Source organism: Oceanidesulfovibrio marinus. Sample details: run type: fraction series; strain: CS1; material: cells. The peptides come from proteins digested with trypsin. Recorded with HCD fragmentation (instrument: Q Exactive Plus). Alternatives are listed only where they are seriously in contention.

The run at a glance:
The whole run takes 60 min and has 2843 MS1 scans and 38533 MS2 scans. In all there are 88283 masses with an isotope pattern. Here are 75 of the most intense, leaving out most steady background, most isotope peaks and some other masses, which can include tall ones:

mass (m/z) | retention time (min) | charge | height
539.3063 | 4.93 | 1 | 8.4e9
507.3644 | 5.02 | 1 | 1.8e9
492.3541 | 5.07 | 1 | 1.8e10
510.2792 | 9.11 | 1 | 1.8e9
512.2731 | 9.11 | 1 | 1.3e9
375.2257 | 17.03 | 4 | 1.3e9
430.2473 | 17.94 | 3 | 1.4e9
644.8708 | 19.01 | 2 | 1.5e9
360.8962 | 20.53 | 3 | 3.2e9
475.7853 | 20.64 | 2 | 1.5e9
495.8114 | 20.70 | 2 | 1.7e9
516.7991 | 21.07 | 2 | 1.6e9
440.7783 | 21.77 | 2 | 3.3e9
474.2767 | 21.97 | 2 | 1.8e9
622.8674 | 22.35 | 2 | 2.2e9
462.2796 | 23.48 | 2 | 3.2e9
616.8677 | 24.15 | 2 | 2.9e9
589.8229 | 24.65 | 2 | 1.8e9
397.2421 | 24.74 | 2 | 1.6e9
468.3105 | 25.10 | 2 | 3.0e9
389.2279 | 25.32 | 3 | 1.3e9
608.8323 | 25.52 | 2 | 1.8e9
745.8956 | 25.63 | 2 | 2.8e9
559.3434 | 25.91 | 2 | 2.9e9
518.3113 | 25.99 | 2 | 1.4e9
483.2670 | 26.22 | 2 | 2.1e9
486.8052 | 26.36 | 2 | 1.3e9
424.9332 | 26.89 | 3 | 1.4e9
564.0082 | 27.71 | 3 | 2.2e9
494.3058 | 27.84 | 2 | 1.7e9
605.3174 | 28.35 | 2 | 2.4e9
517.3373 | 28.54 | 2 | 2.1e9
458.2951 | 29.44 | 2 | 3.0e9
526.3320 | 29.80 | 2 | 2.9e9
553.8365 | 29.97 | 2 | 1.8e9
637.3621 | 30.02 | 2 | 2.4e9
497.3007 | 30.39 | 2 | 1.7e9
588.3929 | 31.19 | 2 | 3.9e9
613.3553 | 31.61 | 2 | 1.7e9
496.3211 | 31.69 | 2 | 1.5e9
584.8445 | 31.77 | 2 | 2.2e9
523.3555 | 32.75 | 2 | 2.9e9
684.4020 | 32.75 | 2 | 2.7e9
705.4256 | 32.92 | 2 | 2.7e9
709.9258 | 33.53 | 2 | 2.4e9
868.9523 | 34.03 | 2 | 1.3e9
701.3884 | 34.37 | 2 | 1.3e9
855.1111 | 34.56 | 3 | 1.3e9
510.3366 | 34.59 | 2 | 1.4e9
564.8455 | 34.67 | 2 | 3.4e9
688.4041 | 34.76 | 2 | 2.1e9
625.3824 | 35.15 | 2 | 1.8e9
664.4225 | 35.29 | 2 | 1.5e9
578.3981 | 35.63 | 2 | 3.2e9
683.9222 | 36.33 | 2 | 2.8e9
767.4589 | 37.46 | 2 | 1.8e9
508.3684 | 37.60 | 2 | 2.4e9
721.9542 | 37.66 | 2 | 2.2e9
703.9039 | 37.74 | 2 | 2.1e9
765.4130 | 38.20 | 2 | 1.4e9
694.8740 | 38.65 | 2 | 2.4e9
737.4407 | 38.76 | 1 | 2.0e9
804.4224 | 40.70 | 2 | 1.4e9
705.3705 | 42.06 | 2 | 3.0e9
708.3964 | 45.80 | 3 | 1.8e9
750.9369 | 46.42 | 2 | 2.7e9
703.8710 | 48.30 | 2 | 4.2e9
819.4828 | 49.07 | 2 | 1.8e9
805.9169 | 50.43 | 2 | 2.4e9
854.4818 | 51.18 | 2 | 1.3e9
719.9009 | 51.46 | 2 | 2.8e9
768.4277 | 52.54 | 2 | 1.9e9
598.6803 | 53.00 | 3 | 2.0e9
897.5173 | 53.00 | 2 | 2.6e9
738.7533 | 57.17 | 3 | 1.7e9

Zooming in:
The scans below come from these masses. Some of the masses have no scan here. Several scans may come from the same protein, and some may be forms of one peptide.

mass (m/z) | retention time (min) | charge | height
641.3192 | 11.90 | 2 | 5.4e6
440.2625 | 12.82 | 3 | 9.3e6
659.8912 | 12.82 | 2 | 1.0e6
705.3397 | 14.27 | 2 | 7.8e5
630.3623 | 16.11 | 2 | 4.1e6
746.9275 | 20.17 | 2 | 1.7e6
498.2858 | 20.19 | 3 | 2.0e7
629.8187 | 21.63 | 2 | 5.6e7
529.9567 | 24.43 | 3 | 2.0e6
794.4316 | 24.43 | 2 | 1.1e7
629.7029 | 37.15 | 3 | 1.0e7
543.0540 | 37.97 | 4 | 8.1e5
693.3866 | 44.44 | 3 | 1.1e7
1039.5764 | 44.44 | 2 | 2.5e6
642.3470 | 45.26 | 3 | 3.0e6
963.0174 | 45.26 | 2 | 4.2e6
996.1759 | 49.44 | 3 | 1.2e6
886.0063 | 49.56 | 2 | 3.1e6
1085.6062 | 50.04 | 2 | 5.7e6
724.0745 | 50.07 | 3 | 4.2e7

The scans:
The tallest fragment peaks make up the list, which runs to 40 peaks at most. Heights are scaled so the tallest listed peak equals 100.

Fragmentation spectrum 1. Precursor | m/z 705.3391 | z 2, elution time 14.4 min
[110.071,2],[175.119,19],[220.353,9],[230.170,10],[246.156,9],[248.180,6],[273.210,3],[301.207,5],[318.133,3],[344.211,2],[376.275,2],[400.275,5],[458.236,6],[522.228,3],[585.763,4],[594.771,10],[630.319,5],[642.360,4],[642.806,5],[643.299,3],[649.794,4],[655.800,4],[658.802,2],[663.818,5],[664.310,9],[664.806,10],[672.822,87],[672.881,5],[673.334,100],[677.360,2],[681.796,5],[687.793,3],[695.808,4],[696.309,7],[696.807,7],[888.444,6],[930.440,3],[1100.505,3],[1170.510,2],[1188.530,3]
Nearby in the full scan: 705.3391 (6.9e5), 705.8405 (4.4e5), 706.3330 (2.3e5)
Proposed sequence: (tmt)-AVMNGADM(ox)EAR, 90%
Protein: Iron-containing alcohol dehydrogenase (E8L03_05130, A0ABX6NKP1)
Fragment assignments: {"y1": 175.119, "y2": 246.156, "y4": 522.228, "b1": 301.207, "b2": 400.275, "b7": 888.444, "y4-CH4SO": 458.236, "a1": 273.210, "whole tag": 230.170}

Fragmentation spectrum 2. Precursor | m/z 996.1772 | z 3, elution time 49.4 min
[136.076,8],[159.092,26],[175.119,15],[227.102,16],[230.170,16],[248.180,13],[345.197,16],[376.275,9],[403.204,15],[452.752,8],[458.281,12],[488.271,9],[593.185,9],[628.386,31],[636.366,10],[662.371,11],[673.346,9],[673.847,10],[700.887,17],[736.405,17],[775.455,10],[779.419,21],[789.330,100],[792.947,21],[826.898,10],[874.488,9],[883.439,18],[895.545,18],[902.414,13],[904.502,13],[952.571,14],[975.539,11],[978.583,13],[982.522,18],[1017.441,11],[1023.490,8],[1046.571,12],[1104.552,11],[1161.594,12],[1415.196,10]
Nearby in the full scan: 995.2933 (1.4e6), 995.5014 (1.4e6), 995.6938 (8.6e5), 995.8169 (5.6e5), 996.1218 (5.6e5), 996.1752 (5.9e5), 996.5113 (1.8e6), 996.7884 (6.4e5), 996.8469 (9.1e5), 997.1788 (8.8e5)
Proposed sequence: (tmt)-DLPEK(tmt)TEEALYTDEDGTLWFR, 99%
Protein: Carrier domain-containing protein (E8L03_10420, A0ABX6NFG6)
Fragment assignments: {"y1": 175.119, "y6": 779.419, "y8": 1023.490, "b1": 345.197, "b2": 458.281, "b7++": 636.366, "b8++": 700.887, "b9++": 736.405, "b10++": 792.947, "b13++": 982.522, "b15++": 1104.552, "imm. Y": 136.076, "imm. W": 159.092, "whole tag": 230.170}

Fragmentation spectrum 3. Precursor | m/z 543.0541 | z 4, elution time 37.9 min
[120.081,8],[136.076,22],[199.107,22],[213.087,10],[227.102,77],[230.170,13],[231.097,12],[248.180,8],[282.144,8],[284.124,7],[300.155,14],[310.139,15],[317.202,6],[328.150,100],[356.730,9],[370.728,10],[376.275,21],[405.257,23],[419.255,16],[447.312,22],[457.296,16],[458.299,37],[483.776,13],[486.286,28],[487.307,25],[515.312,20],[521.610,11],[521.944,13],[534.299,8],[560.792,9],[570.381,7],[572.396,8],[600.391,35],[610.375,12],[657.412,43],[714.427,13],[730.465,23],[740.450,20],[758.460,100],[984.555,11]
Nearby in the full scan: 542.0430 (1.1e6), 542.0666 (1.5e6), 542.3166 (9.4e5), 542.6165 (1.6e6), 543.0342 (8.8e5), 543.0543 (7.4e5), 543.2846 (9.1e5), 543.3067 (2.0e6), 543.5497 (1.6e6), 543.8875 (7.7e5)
Proposed sequence: not identified

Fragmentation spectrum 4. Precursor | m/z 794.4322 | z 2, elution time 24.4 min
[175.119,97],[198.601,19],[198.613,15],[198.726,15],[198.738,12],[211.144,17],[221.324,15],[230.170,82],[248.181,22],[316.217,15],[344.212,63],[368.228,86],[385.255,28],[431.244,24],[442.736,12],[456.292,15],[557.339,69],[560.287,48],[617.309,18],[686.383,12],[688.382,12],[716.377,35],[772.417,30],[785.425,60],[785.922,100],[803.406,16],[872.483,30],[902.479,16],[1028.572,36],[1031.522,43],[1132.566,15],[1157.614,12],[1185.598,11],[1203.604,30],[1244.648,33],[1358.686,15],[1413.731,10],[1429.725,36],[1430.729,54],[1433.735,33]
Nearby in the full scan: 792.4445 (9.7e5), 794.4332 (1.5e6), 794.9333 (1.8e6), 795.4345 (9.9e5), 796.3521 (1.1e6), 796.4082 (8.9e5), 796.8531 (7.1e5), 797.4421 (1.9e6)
Proposed sequence: (tmt)-NSEGVSVETAPLR, 99%
Protein: tRNA(Ile)-lysidine synthase (tilS, A0ABX6NC56)
Fragment assignments: {"y1": 175.119, "y3": 385.255, "y4": 456.292, "y5": 557.339, "y6": 686.383, "y8": 872.483, "y10": 1028.572, "y11": 1157.614, "y12": 1244.648, "b1": 344.212, "b2": 431.244, "b3": 560.287, "b4": 617.309, "b5": 716.377, "b6": 803.406, "b7": 902.479, "b8": 1031.522, "b9": 1132.566, "b10": 1203.604, "b12": 1413.731, "y3-NH3": 368.228, "b10-H2O": 1185.598, "a1": 316.217, "a5": 688.382, "prec-H2O++": 785.425, "prec-NH3++": 785.922, "internal PL": 211.144, "whole tag": 230.170}

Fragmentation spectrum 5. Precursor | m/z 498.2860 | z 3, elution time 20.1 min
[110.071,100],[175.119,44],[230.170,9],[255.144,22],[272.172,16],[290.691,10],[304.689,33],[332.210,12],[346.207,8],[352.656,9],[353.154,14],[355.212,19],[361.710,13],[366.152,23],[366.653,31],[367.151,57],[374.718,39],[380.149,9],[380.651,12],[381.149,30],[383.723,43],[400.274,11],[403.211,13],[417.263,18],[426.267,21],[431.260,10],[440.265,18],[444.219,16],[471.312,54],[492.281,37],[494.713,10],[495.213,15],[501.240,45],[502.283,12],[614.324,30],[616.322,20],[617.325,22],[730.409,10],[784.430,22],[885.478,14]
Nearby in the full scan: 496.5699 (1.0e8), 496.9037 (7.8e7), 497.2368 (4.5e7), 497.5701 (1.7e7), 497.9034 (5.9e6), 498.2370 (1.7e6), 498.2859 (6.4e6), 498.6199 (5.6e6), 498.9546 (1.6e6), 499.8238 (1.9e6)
Proposed sequence: (tmt)-AVAHTGLIGPGDR, 99%
Protein: Carrier domain-containing protein (E8L03_10420, A0ABX6NFG6)
Fragment assignments: {"y1": 175.119, "y4": 444.219, "y5": 501.240, "y6": 614.324, "y8": 784.430, "y9": 885.478, "b2": 400.274, "b3": 471.312, "b4++": 304.689, "b5++": 355.212, "b6++": 383.723, "b7++": 440.265, "b5-H2O++": 346.207, "b6-H2O++": 374.718, "b7-H2O++": 431.260, "prec-H2O+++": 492.281, "imm. H": 110.071, "whole tag": 230.170}

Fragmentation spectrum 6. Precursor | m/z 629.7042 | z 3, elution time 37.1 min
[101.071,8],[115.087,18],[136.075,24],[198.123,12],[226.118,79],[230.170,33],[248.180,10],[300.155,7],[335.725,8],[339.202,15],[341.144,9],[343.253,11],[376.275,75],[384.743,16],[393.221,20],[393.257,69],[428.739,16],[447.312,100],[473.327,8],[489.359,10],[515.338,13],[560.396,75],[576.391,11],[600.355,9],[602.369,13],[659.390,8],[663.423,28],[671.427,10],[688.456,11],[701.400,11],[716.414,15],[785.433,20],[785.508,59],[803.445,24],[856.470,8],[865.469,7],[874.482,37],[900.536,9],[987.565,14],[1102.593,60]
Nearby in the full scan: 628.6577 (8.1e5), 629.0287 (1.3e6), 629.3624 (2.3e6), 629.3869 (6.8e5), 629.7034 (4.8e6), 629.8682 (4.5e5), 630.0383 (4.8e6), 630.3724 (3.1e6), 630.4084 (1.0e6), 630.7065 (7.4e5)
Proposed sequence: (tmt)-ITASGGSALDPQLAK(tmt), 99%
Protein: Carrier domain-containing protein (E8L03_10420, A0ABX6NFG6)
Fragment assignments: {"y1": 376.275, "y2": 447.312, "y3": 560.396, "y4": 688.456, "y5": 785.508, "y5++": 393.257, "y6": 900.536, "b1": 343.253, "b3": 515.338, "b4": 602.369, "b5": 659.390, "b6": 716.414, "b7": 803.445, "b8": 874.482, "b9": 987.565, "b10": 1102.593, "y4-NH3": 671.427, "y5-NH3++": 384.743, "b7-H2O": 785.433, "b8-H2O": 856.470, "internal PQ-CO": 198.123, "internal PQ": 226.118, "internal ALD": 300.155, "internal PQL": 339.202, "internal DPQ": 341.144, "imm. Q": 101.071, "whole tag": 230.170}

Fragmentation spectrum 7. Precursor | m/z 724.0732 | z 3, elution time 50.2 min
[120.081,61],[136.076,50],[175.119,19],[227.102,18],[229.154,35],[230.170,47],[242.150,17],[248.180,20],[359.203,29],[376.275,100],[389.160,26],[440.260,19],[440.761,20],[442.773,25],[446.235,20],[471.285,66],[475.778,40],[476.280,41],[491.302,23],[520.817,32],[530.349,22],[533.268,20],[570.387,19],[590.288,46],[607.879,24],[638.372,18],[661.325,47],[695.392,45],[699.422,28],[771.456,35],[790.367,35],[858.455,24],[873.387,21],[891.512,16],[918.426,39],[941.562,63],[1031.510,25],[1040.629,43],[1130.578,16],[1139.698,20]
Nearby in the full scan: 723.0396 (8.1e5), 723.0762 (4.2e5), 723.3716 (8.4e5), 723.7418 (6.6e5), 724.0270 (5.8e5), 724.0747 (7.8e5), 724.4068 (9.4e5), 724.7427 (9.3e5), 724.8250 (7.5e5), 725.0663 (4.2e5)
Proposed sequence: (tmt)-QVLSNLGVVLQEAGSSPSR, 99%
Protein: RidA family protein (DQK91_04795, A0A6P1ZKY4)
Fragment assignments: {"y1": 175.119, "y3": 359.203, "y4": 446.235, "y5": 533.268, "y6": 590.288, "y7": 661.325, "y8": 790.367, "y9": 918.426, "y10": 1031.510, "y11": 1130.578, "b5": 771.456, "b7": 941.562, "b8": 1040.629, "b9": 1139.698, "whole tag": 230.170}
Looks chimeric with: (tmt)-IINEPTAASLAYGFDK(tmt), 3+, precursor 723.41. Ions: y1 376.275, y2 491.302, y3 638.372, y4 695.392, b4 699.422, y5 858.455

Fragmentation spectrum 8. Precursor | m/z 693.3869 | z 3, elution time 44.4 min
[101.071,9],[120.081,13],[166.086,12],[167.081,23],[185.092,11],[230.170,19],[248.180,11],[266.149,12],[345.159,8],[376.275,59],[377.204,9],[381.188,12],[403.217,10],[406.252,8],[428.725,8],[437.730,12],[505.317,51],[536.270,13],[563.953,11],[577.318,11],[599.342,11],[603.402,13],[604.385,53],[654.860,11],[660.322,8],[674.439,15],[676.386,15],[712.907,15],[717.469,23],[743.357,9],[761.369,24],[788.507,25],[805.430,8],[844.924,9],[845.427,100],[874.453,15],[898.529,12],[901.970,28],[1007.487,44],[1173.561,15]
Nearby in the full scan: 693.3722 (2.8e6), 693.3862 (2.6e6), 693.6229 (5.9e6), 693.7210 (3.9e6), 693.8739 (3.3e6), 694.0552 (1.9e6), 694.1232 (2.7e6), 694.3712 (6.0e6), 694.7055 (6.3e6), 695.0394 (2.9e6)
Proposed sequence: (tmt)-FAEVESDPSVAIVEK(tmt), 99%
Protein: Iron-containing alcohol dehydrogenase (E8L03_05130, A0ABX6NKP1)
Fragment assignments: {"y1": 376.275, "y2": 505.317, "y3": 604.385, "y4": 717.469, "y5": 788.507, "b3": 577.318, "b4": 676.386, "b5": 805.430, "b7": 1007.487, "b6-H2O": 874.453, "b9-H2O": 1173.561, "internal PS-H2O": 167.081, "internal PS": 185.092, "imm. F": 120.081, "whole tag": 230.170}
Looks chimeric with: (tmt)-M(ox)PADTLQC(cam)ALVQAEVSHANIK(tmt), 4+, precursor 693.37. Ions: y3 603.402, b4 660.322, y4 674.439, b5 761.369, y6 898.529

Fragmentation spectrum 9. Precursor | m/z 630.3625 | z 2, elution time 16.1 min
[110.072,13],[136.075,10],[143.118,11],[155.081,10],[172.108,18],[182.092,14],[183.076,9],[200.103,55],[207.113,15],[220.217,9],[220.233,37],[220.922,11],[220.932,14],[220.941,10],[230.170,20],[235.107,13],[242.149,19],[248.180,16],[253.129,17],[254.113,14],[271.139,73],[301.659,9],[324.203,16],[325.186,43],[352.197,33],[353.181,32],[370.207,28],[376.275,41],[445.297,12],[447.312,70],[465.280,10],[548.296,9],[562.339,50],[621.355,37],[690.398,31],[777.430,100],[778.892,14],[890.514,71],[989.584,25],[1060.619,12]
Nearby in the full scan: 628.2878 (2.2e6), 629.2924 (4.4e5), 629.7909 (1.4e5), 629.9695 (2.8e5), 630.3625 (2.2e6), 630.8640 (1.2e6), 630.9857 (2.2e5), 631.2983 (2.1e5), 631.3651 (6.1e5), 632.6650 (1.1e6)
Proposed sequence: QAAVLSQDAK(tmt), 99%
Protein: OmpH family outer membrane protein (DQK91_20255, A0A6P1ZAS1)
Fragment assignments: {"y1": 376.275, "y2": 447.312, "y3": 562.339, "y4": 690.398, "y5": 777.430, "y6": 890.514, "y7": 989.584, "y8": 1060.619, "b2": 200.103, "b3": 271.139, "b4": 370.207, "b2-H2O": 182.092, "b2-NH3": 183.076, "b3-H2O": 253.129, "b3-NH3": 254.113, "b4-H2O": 352.197, "b4-NH3": 353.181, "b5-H2O": 465.280, "a2": 172.108, "prec-H2O++": 621.355, "internal AAV": 242.149, "whole tag": 230.170}

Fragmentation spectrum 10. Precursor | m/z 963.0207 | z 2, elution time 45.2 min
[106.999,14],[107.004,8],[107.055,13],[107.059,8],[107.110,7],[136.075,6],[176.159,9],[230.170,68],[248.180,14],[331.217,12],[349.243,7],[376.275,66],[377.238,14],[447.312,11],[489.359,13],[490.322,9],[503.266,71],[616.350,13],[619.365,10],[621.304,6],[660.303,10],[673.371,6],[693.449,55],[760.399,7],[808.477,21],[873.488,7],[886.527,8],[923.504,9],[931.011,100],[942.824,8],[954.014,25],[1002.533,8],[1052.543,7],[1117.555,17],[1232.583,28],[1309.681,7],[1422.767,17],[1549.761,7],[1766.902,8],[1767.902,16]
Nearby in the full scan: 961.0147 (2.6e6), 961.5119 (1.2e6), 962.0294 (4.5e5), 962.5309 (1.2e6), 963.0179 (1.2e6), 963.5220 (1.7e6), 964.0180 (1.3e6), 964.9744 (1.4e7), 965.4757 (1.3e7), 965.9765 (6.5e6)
Proposed sequence: (tmt)-TGDLGSIEDDGFLK(tmt), 99%
Protein: Carrier domain-containing protein (E8L03_10420, A0ABX6NFG6)
Fragment assignments: {"y1": 376.275, "y2": 489.359, "y4": 693.449, "y5": 808.477, "y6": 923.504, "y7": 1052.543, "y10": 1309.681, "y11": 1422.767, "b1": 331.217, "b3": 503.266, "b4": 616.350, "b5": 673.371, "b6": 760.399, "b7": 873.488, "b8": 1002.533, "b9": 1117.555, "b10": 1232.583, "b13": 1549.761, "prec-H2O++": 954.014, "whole tag": 230.170}

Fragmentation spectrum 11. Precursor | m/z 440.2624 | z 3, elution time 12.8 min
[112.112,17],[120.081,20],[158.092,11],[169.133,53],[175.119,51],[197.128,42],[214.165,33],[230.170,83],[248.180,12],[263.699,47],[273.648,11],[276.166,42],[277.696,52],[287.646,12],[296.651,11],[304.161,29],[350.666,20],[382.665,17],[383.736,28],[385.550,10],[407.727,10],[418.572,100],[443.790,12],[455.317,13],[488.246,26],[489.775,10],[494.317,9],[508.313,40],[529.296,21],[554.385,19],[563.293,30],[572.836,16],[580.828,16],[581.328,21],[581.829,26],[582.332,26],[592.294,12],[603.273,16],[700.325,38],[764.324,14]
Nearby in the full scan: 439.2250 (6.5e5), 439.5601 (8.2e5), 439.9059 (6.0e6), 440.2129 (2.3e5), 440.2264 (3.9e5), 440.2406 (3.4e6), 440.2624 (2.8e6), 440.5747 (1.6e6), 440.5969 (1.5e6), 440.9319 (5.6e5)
Proposed sequence: (tmt)-IGK(tmt)EEER, 90%
Protein: OmpH family outer membrane protein (DQK91_20255, A0A6P1ZAS1)
Fragment assignments: {"y1": 175.119, "y2": 304.161, "b4++": 443.790, "b5++": 508.313, "b6++": 572.836, "y1-NH3": 158.092, "whole tag": 230.170}

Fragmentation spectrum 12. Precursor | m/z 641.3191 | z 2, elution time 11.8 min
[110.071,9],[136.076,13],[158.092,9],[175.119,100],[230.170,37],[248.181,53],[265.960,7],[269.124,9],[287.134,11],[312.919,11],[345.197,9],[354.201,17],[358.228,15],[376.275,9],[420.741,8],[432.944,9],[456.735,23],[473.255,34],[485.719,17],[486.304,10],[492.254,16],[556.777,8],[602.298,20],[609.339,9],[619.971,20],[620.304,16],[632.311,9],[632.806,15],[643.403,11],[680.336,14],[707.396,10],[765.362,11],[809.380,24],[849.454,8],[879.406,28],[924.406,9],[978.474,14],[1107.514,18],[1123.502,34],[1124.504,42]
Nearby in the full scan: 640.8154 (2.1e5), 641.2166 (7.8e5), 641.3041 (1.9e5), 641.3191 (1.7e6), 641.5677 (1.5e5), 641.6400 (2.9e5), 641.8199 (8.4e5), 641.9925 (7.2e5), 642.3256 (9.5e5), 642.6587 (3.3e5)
Proposed sequence: (tmt)-QDEYNVER, 99%
Protein: Beta-barrel porin 2 (E8L03_20175, A0ABX6NK90)
Fragment assignments: {"y1": 175.119, "y5": 680.336, "y6": 809.380, "y7": 924.406, "b1": 358.228, "b2": 473.255, "b3": 602.298, "b4": 765.362, "b5": 879.406, "b6": 978.474, "b7": 1107.514, "y1-NH3": 158.092, "y2-NH3": 287.134, "prec-H2O++": 632.311, "prec-NH3++": 632.806, "imm. Y": 136.076, "whole tag": 230.170}

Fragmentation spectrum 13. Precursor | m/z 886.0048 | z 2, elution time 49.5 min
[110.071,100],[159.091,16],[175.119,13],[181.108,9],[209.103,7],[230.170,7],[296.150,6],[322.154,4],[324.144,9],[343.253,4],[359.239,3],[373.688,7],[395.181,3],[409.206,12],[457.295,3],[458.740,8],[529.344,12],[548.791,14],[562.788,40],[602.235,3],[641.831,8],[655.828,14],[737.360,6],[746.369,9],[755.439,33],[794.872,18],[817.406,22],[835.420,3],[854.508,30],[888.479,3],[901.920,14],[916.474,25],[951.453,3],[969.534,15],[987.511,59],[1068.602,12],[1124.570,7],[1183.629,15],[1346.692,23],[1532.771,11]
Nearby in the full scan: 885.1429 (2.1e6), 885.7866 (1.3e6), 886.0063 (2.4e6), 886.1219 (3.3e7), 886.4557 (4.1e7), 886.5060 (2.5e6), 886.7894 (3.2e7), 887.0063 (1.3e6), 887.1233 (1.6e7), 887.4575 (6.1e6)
Proposed sequence: (tmt)-VAMALGEPVEGLSLR, 60%
Protein: Iron-containing alcohol dehydrogenase (E8L03_05130, A0ABX6NKP1), if the peptide is right
Fragment assignments: {"y1": 175.119, "y7-H2O": 755.439, "whole tag": 230.170}

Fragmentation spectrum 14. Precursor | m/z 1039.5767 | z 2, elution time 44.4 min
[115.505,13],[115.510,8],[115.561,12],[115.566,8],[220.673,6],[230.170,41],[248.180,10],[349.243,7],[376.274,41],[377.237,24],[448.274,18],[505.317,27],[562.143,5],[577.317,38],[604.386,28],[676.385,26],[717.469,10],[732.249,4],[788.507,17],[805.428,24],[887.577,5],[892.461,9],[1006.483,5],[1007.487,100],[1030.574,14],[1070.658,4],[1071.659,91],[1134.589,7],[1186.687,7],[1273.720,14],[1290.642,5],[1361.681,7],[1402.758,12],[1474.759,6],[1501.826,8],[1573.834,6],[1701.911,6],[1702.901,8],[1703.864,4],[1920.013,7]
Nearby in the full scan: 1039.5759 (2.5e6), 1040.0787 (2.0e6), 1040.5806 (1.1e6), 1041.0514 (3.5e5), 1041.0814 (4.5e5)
The same neutral mass as scan 8, in a different charge state and at about the same time. Recurring here: scan 8's b4, b5, b7, y1, y2, y3, y4 and y5.
Proposed sequence: (tmt)-FAEVESDPSVAIVEK(tmt), 99%
Protein: Iron-containing alcohol dehydrogenase (E8L03_05130, A0ABX6NKP1)
Fragment assignments: {"y1": 376.274, "y2": 505.317, "y3": 604.386, "y4": 717.469, "y5": 788.507, "y6": 887.577, "y8": 1071.659, "y9": 1186.687, "y10": 1273.720, "y11": 1402.758, "y12": 1501.826, "y14": 1701.911, "b1": 377.237, "b2": 448.274, "b3": 577.317, "b4": 676.385, "b5": 805.428, "b6": 892.461, "b7": 1007.487, "b10": 1290.642, "b11": 1361.681, "b12": 1474.759, "b13": 1573.834, "a1": 349.243, "prec-H2O++": 1030.574, "whole tag": 230.170, "y14 isotope": 1702.901}

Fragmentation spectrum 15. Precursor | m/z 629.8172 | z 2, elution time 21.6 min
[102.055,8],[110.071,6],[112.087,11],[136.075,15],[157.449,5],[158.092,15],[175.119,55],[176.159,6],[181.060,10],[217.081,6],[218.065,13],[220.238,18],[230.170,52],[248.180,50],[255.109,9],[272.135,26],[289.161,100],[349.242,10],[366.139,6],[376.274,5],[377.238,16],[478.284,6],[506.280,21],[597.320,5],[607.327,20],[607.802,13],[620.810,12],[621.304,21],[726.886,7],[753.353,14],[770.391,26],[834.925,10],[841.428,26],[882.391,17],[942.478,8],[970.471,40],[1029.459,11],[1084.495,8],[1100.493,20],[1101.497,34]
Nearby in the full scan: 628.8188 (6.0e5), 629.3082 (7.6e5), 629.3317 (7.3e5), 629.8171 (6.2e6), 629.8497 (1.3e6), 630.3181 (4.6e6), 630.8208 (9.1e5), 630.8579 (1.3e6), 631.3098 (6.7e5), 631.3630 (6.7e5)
Proposed sequence: (tmt)-FETYAENR, 99%
Protein: RNA polymerase sigma factor (DQK91_19695, A0A6P1ZDP3)
Fragment assignments: {"y1": 175.119, "y2": 289.161, "y6": 753.353, "y7": 882.391, "b1": 377.238, "b2": 506.280, "b3": 607.327, "b4": 770.391, "b5": 841.428, "b6": 970.471, "y1-NH3": 158.092, "y2-NH3": 272.135, "a1": 349.242, "a2": 478.284, "a6": 942.478, "prec-H2O++": 620.810, "prec-NH3++": 621.304, "imm. E": 102.055, "imm. R-NH3": 112.087, "imm. Y": 136.075, "whole tag": 230.170}

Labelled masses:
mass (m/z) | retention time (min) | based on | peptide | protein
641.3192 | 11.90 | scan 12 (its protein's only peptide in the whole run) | (tmt)-QDEYNVER | Beta-barrel porin 2 (A0ABX6NK90) (rests on one peptide)
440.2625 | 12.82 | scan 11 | (tmt)-IGK(tmt)EEER | OmpH family outer membrane protein (A0A6P1ZAS1)
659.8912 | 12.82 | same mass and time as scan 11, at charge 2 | (tmt)-IGK(tmt)EEER | OmpH family outer membrane protein (A0A6P1ZAS1)
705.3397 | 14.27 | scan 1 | (tmt)-AVMNGADM(ox)EAR | Iron-containing alcohol dehydrogenase (A0ABX6NKP1)
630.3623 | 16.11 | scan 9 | QAAVLSQDAK(tmt) | OmpH family outer membrane protein (A0A6P1ZAS1)
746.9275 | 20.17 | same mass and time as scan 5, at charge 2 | (tmt)-AVAHTGLIGPGDR | Carrier domain-containing protein (A0ABX6NFG6)
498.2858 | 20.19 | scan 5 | (tmt)-AVAHTGLIGPGDR | Carrier domain-containing protein (A0ABX6NFG6)
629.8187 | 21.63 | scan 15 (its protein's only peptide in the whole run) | (tmt)-FETYAENR | RNA polymerase sigma factor (A0A6P1ZDP3) (rests on one peptide)
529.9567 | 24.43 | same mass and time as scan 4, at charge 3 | (tmt)-NSEGVSVETAPLR | tilS
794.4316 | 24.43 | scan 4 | (tmt)-NSEGVSVETAPLR | tilS
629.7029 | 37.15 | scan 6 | (tmt)-ITASGGSALDPQLAK(tmt) | Carrier domain-containing protein (A0ABX6NFG6)
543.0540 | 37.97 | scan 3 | unknown | -
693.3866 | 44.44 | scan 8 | (tmt)-FAEVESDPSVAIVEK(tmt) | Iron-containing alcohol dehydrogenase (A0ABX6NKP1)
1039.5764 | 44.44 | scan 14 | (tmt)-FAEVESDPSVAIVEK(tmt) | Iron-containing alcohol dehydrogenase (A0ABX6NKP1)
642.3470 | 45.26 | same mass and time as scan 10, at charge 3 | (tmt)-TGDLGSIEDDGFLK(tmt) | Carrier domain-containing protein (A0ABX6NFG6)
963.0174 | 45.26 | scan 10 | (tmt)-TGDLGSIEDDGFLK(tmt) | Carrier domain-containing protein (A0ABX6NFG6)
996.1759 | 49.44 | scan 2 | (tmt)-DLPEK(tmt)TEEALYTDEDGTLWFR | Carrier domain-containing protein (A0ABX6NFG6)
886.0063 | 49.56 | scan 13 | (tmt)-VAMALGEPVEGLSLR (uncertain) | Iron-containing alcohol dehydrogenase (A0ABX6NKP1), if the peptide is right
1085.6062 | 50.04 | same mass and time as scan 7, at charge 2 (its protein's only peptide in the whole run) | (tmt)-QVLSNLGVVLQEAGSSPSR | RidA family protein (A0A6P1ZKY4) (rests on one peptide)
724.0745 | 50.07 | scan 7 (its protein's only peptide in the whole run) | (tmt)-QVLSNLGVVLQEAGSSPSR | RidA family protein (A0A6P1ZKY4) (rests on one peptide)

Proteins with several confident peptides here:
- Scans 1, 8 and 14: 2 peptides of Iron-containing alcohol dehydrogenase (E8L03_05130, A0ABX6NKP1). These scans cover residues 65-79 and 229-239 of its 382 residues. Scan 13 may belong here too.
- Scans 2, 5, 6 and 10: 4 peptides of Carrier domain-containing protein (E8L03_10420, A0ABX6NFG6). These scans cover residues 192-204, 319-333 and 415-449 of its 924 residues.
- Scans 9 and 11: 2 peptides of OmpH family outer membrane protein (DQK91_20255, A0A6P1ZAS1). These scans cover residues 75-84 and 109-115 of its 169 residues.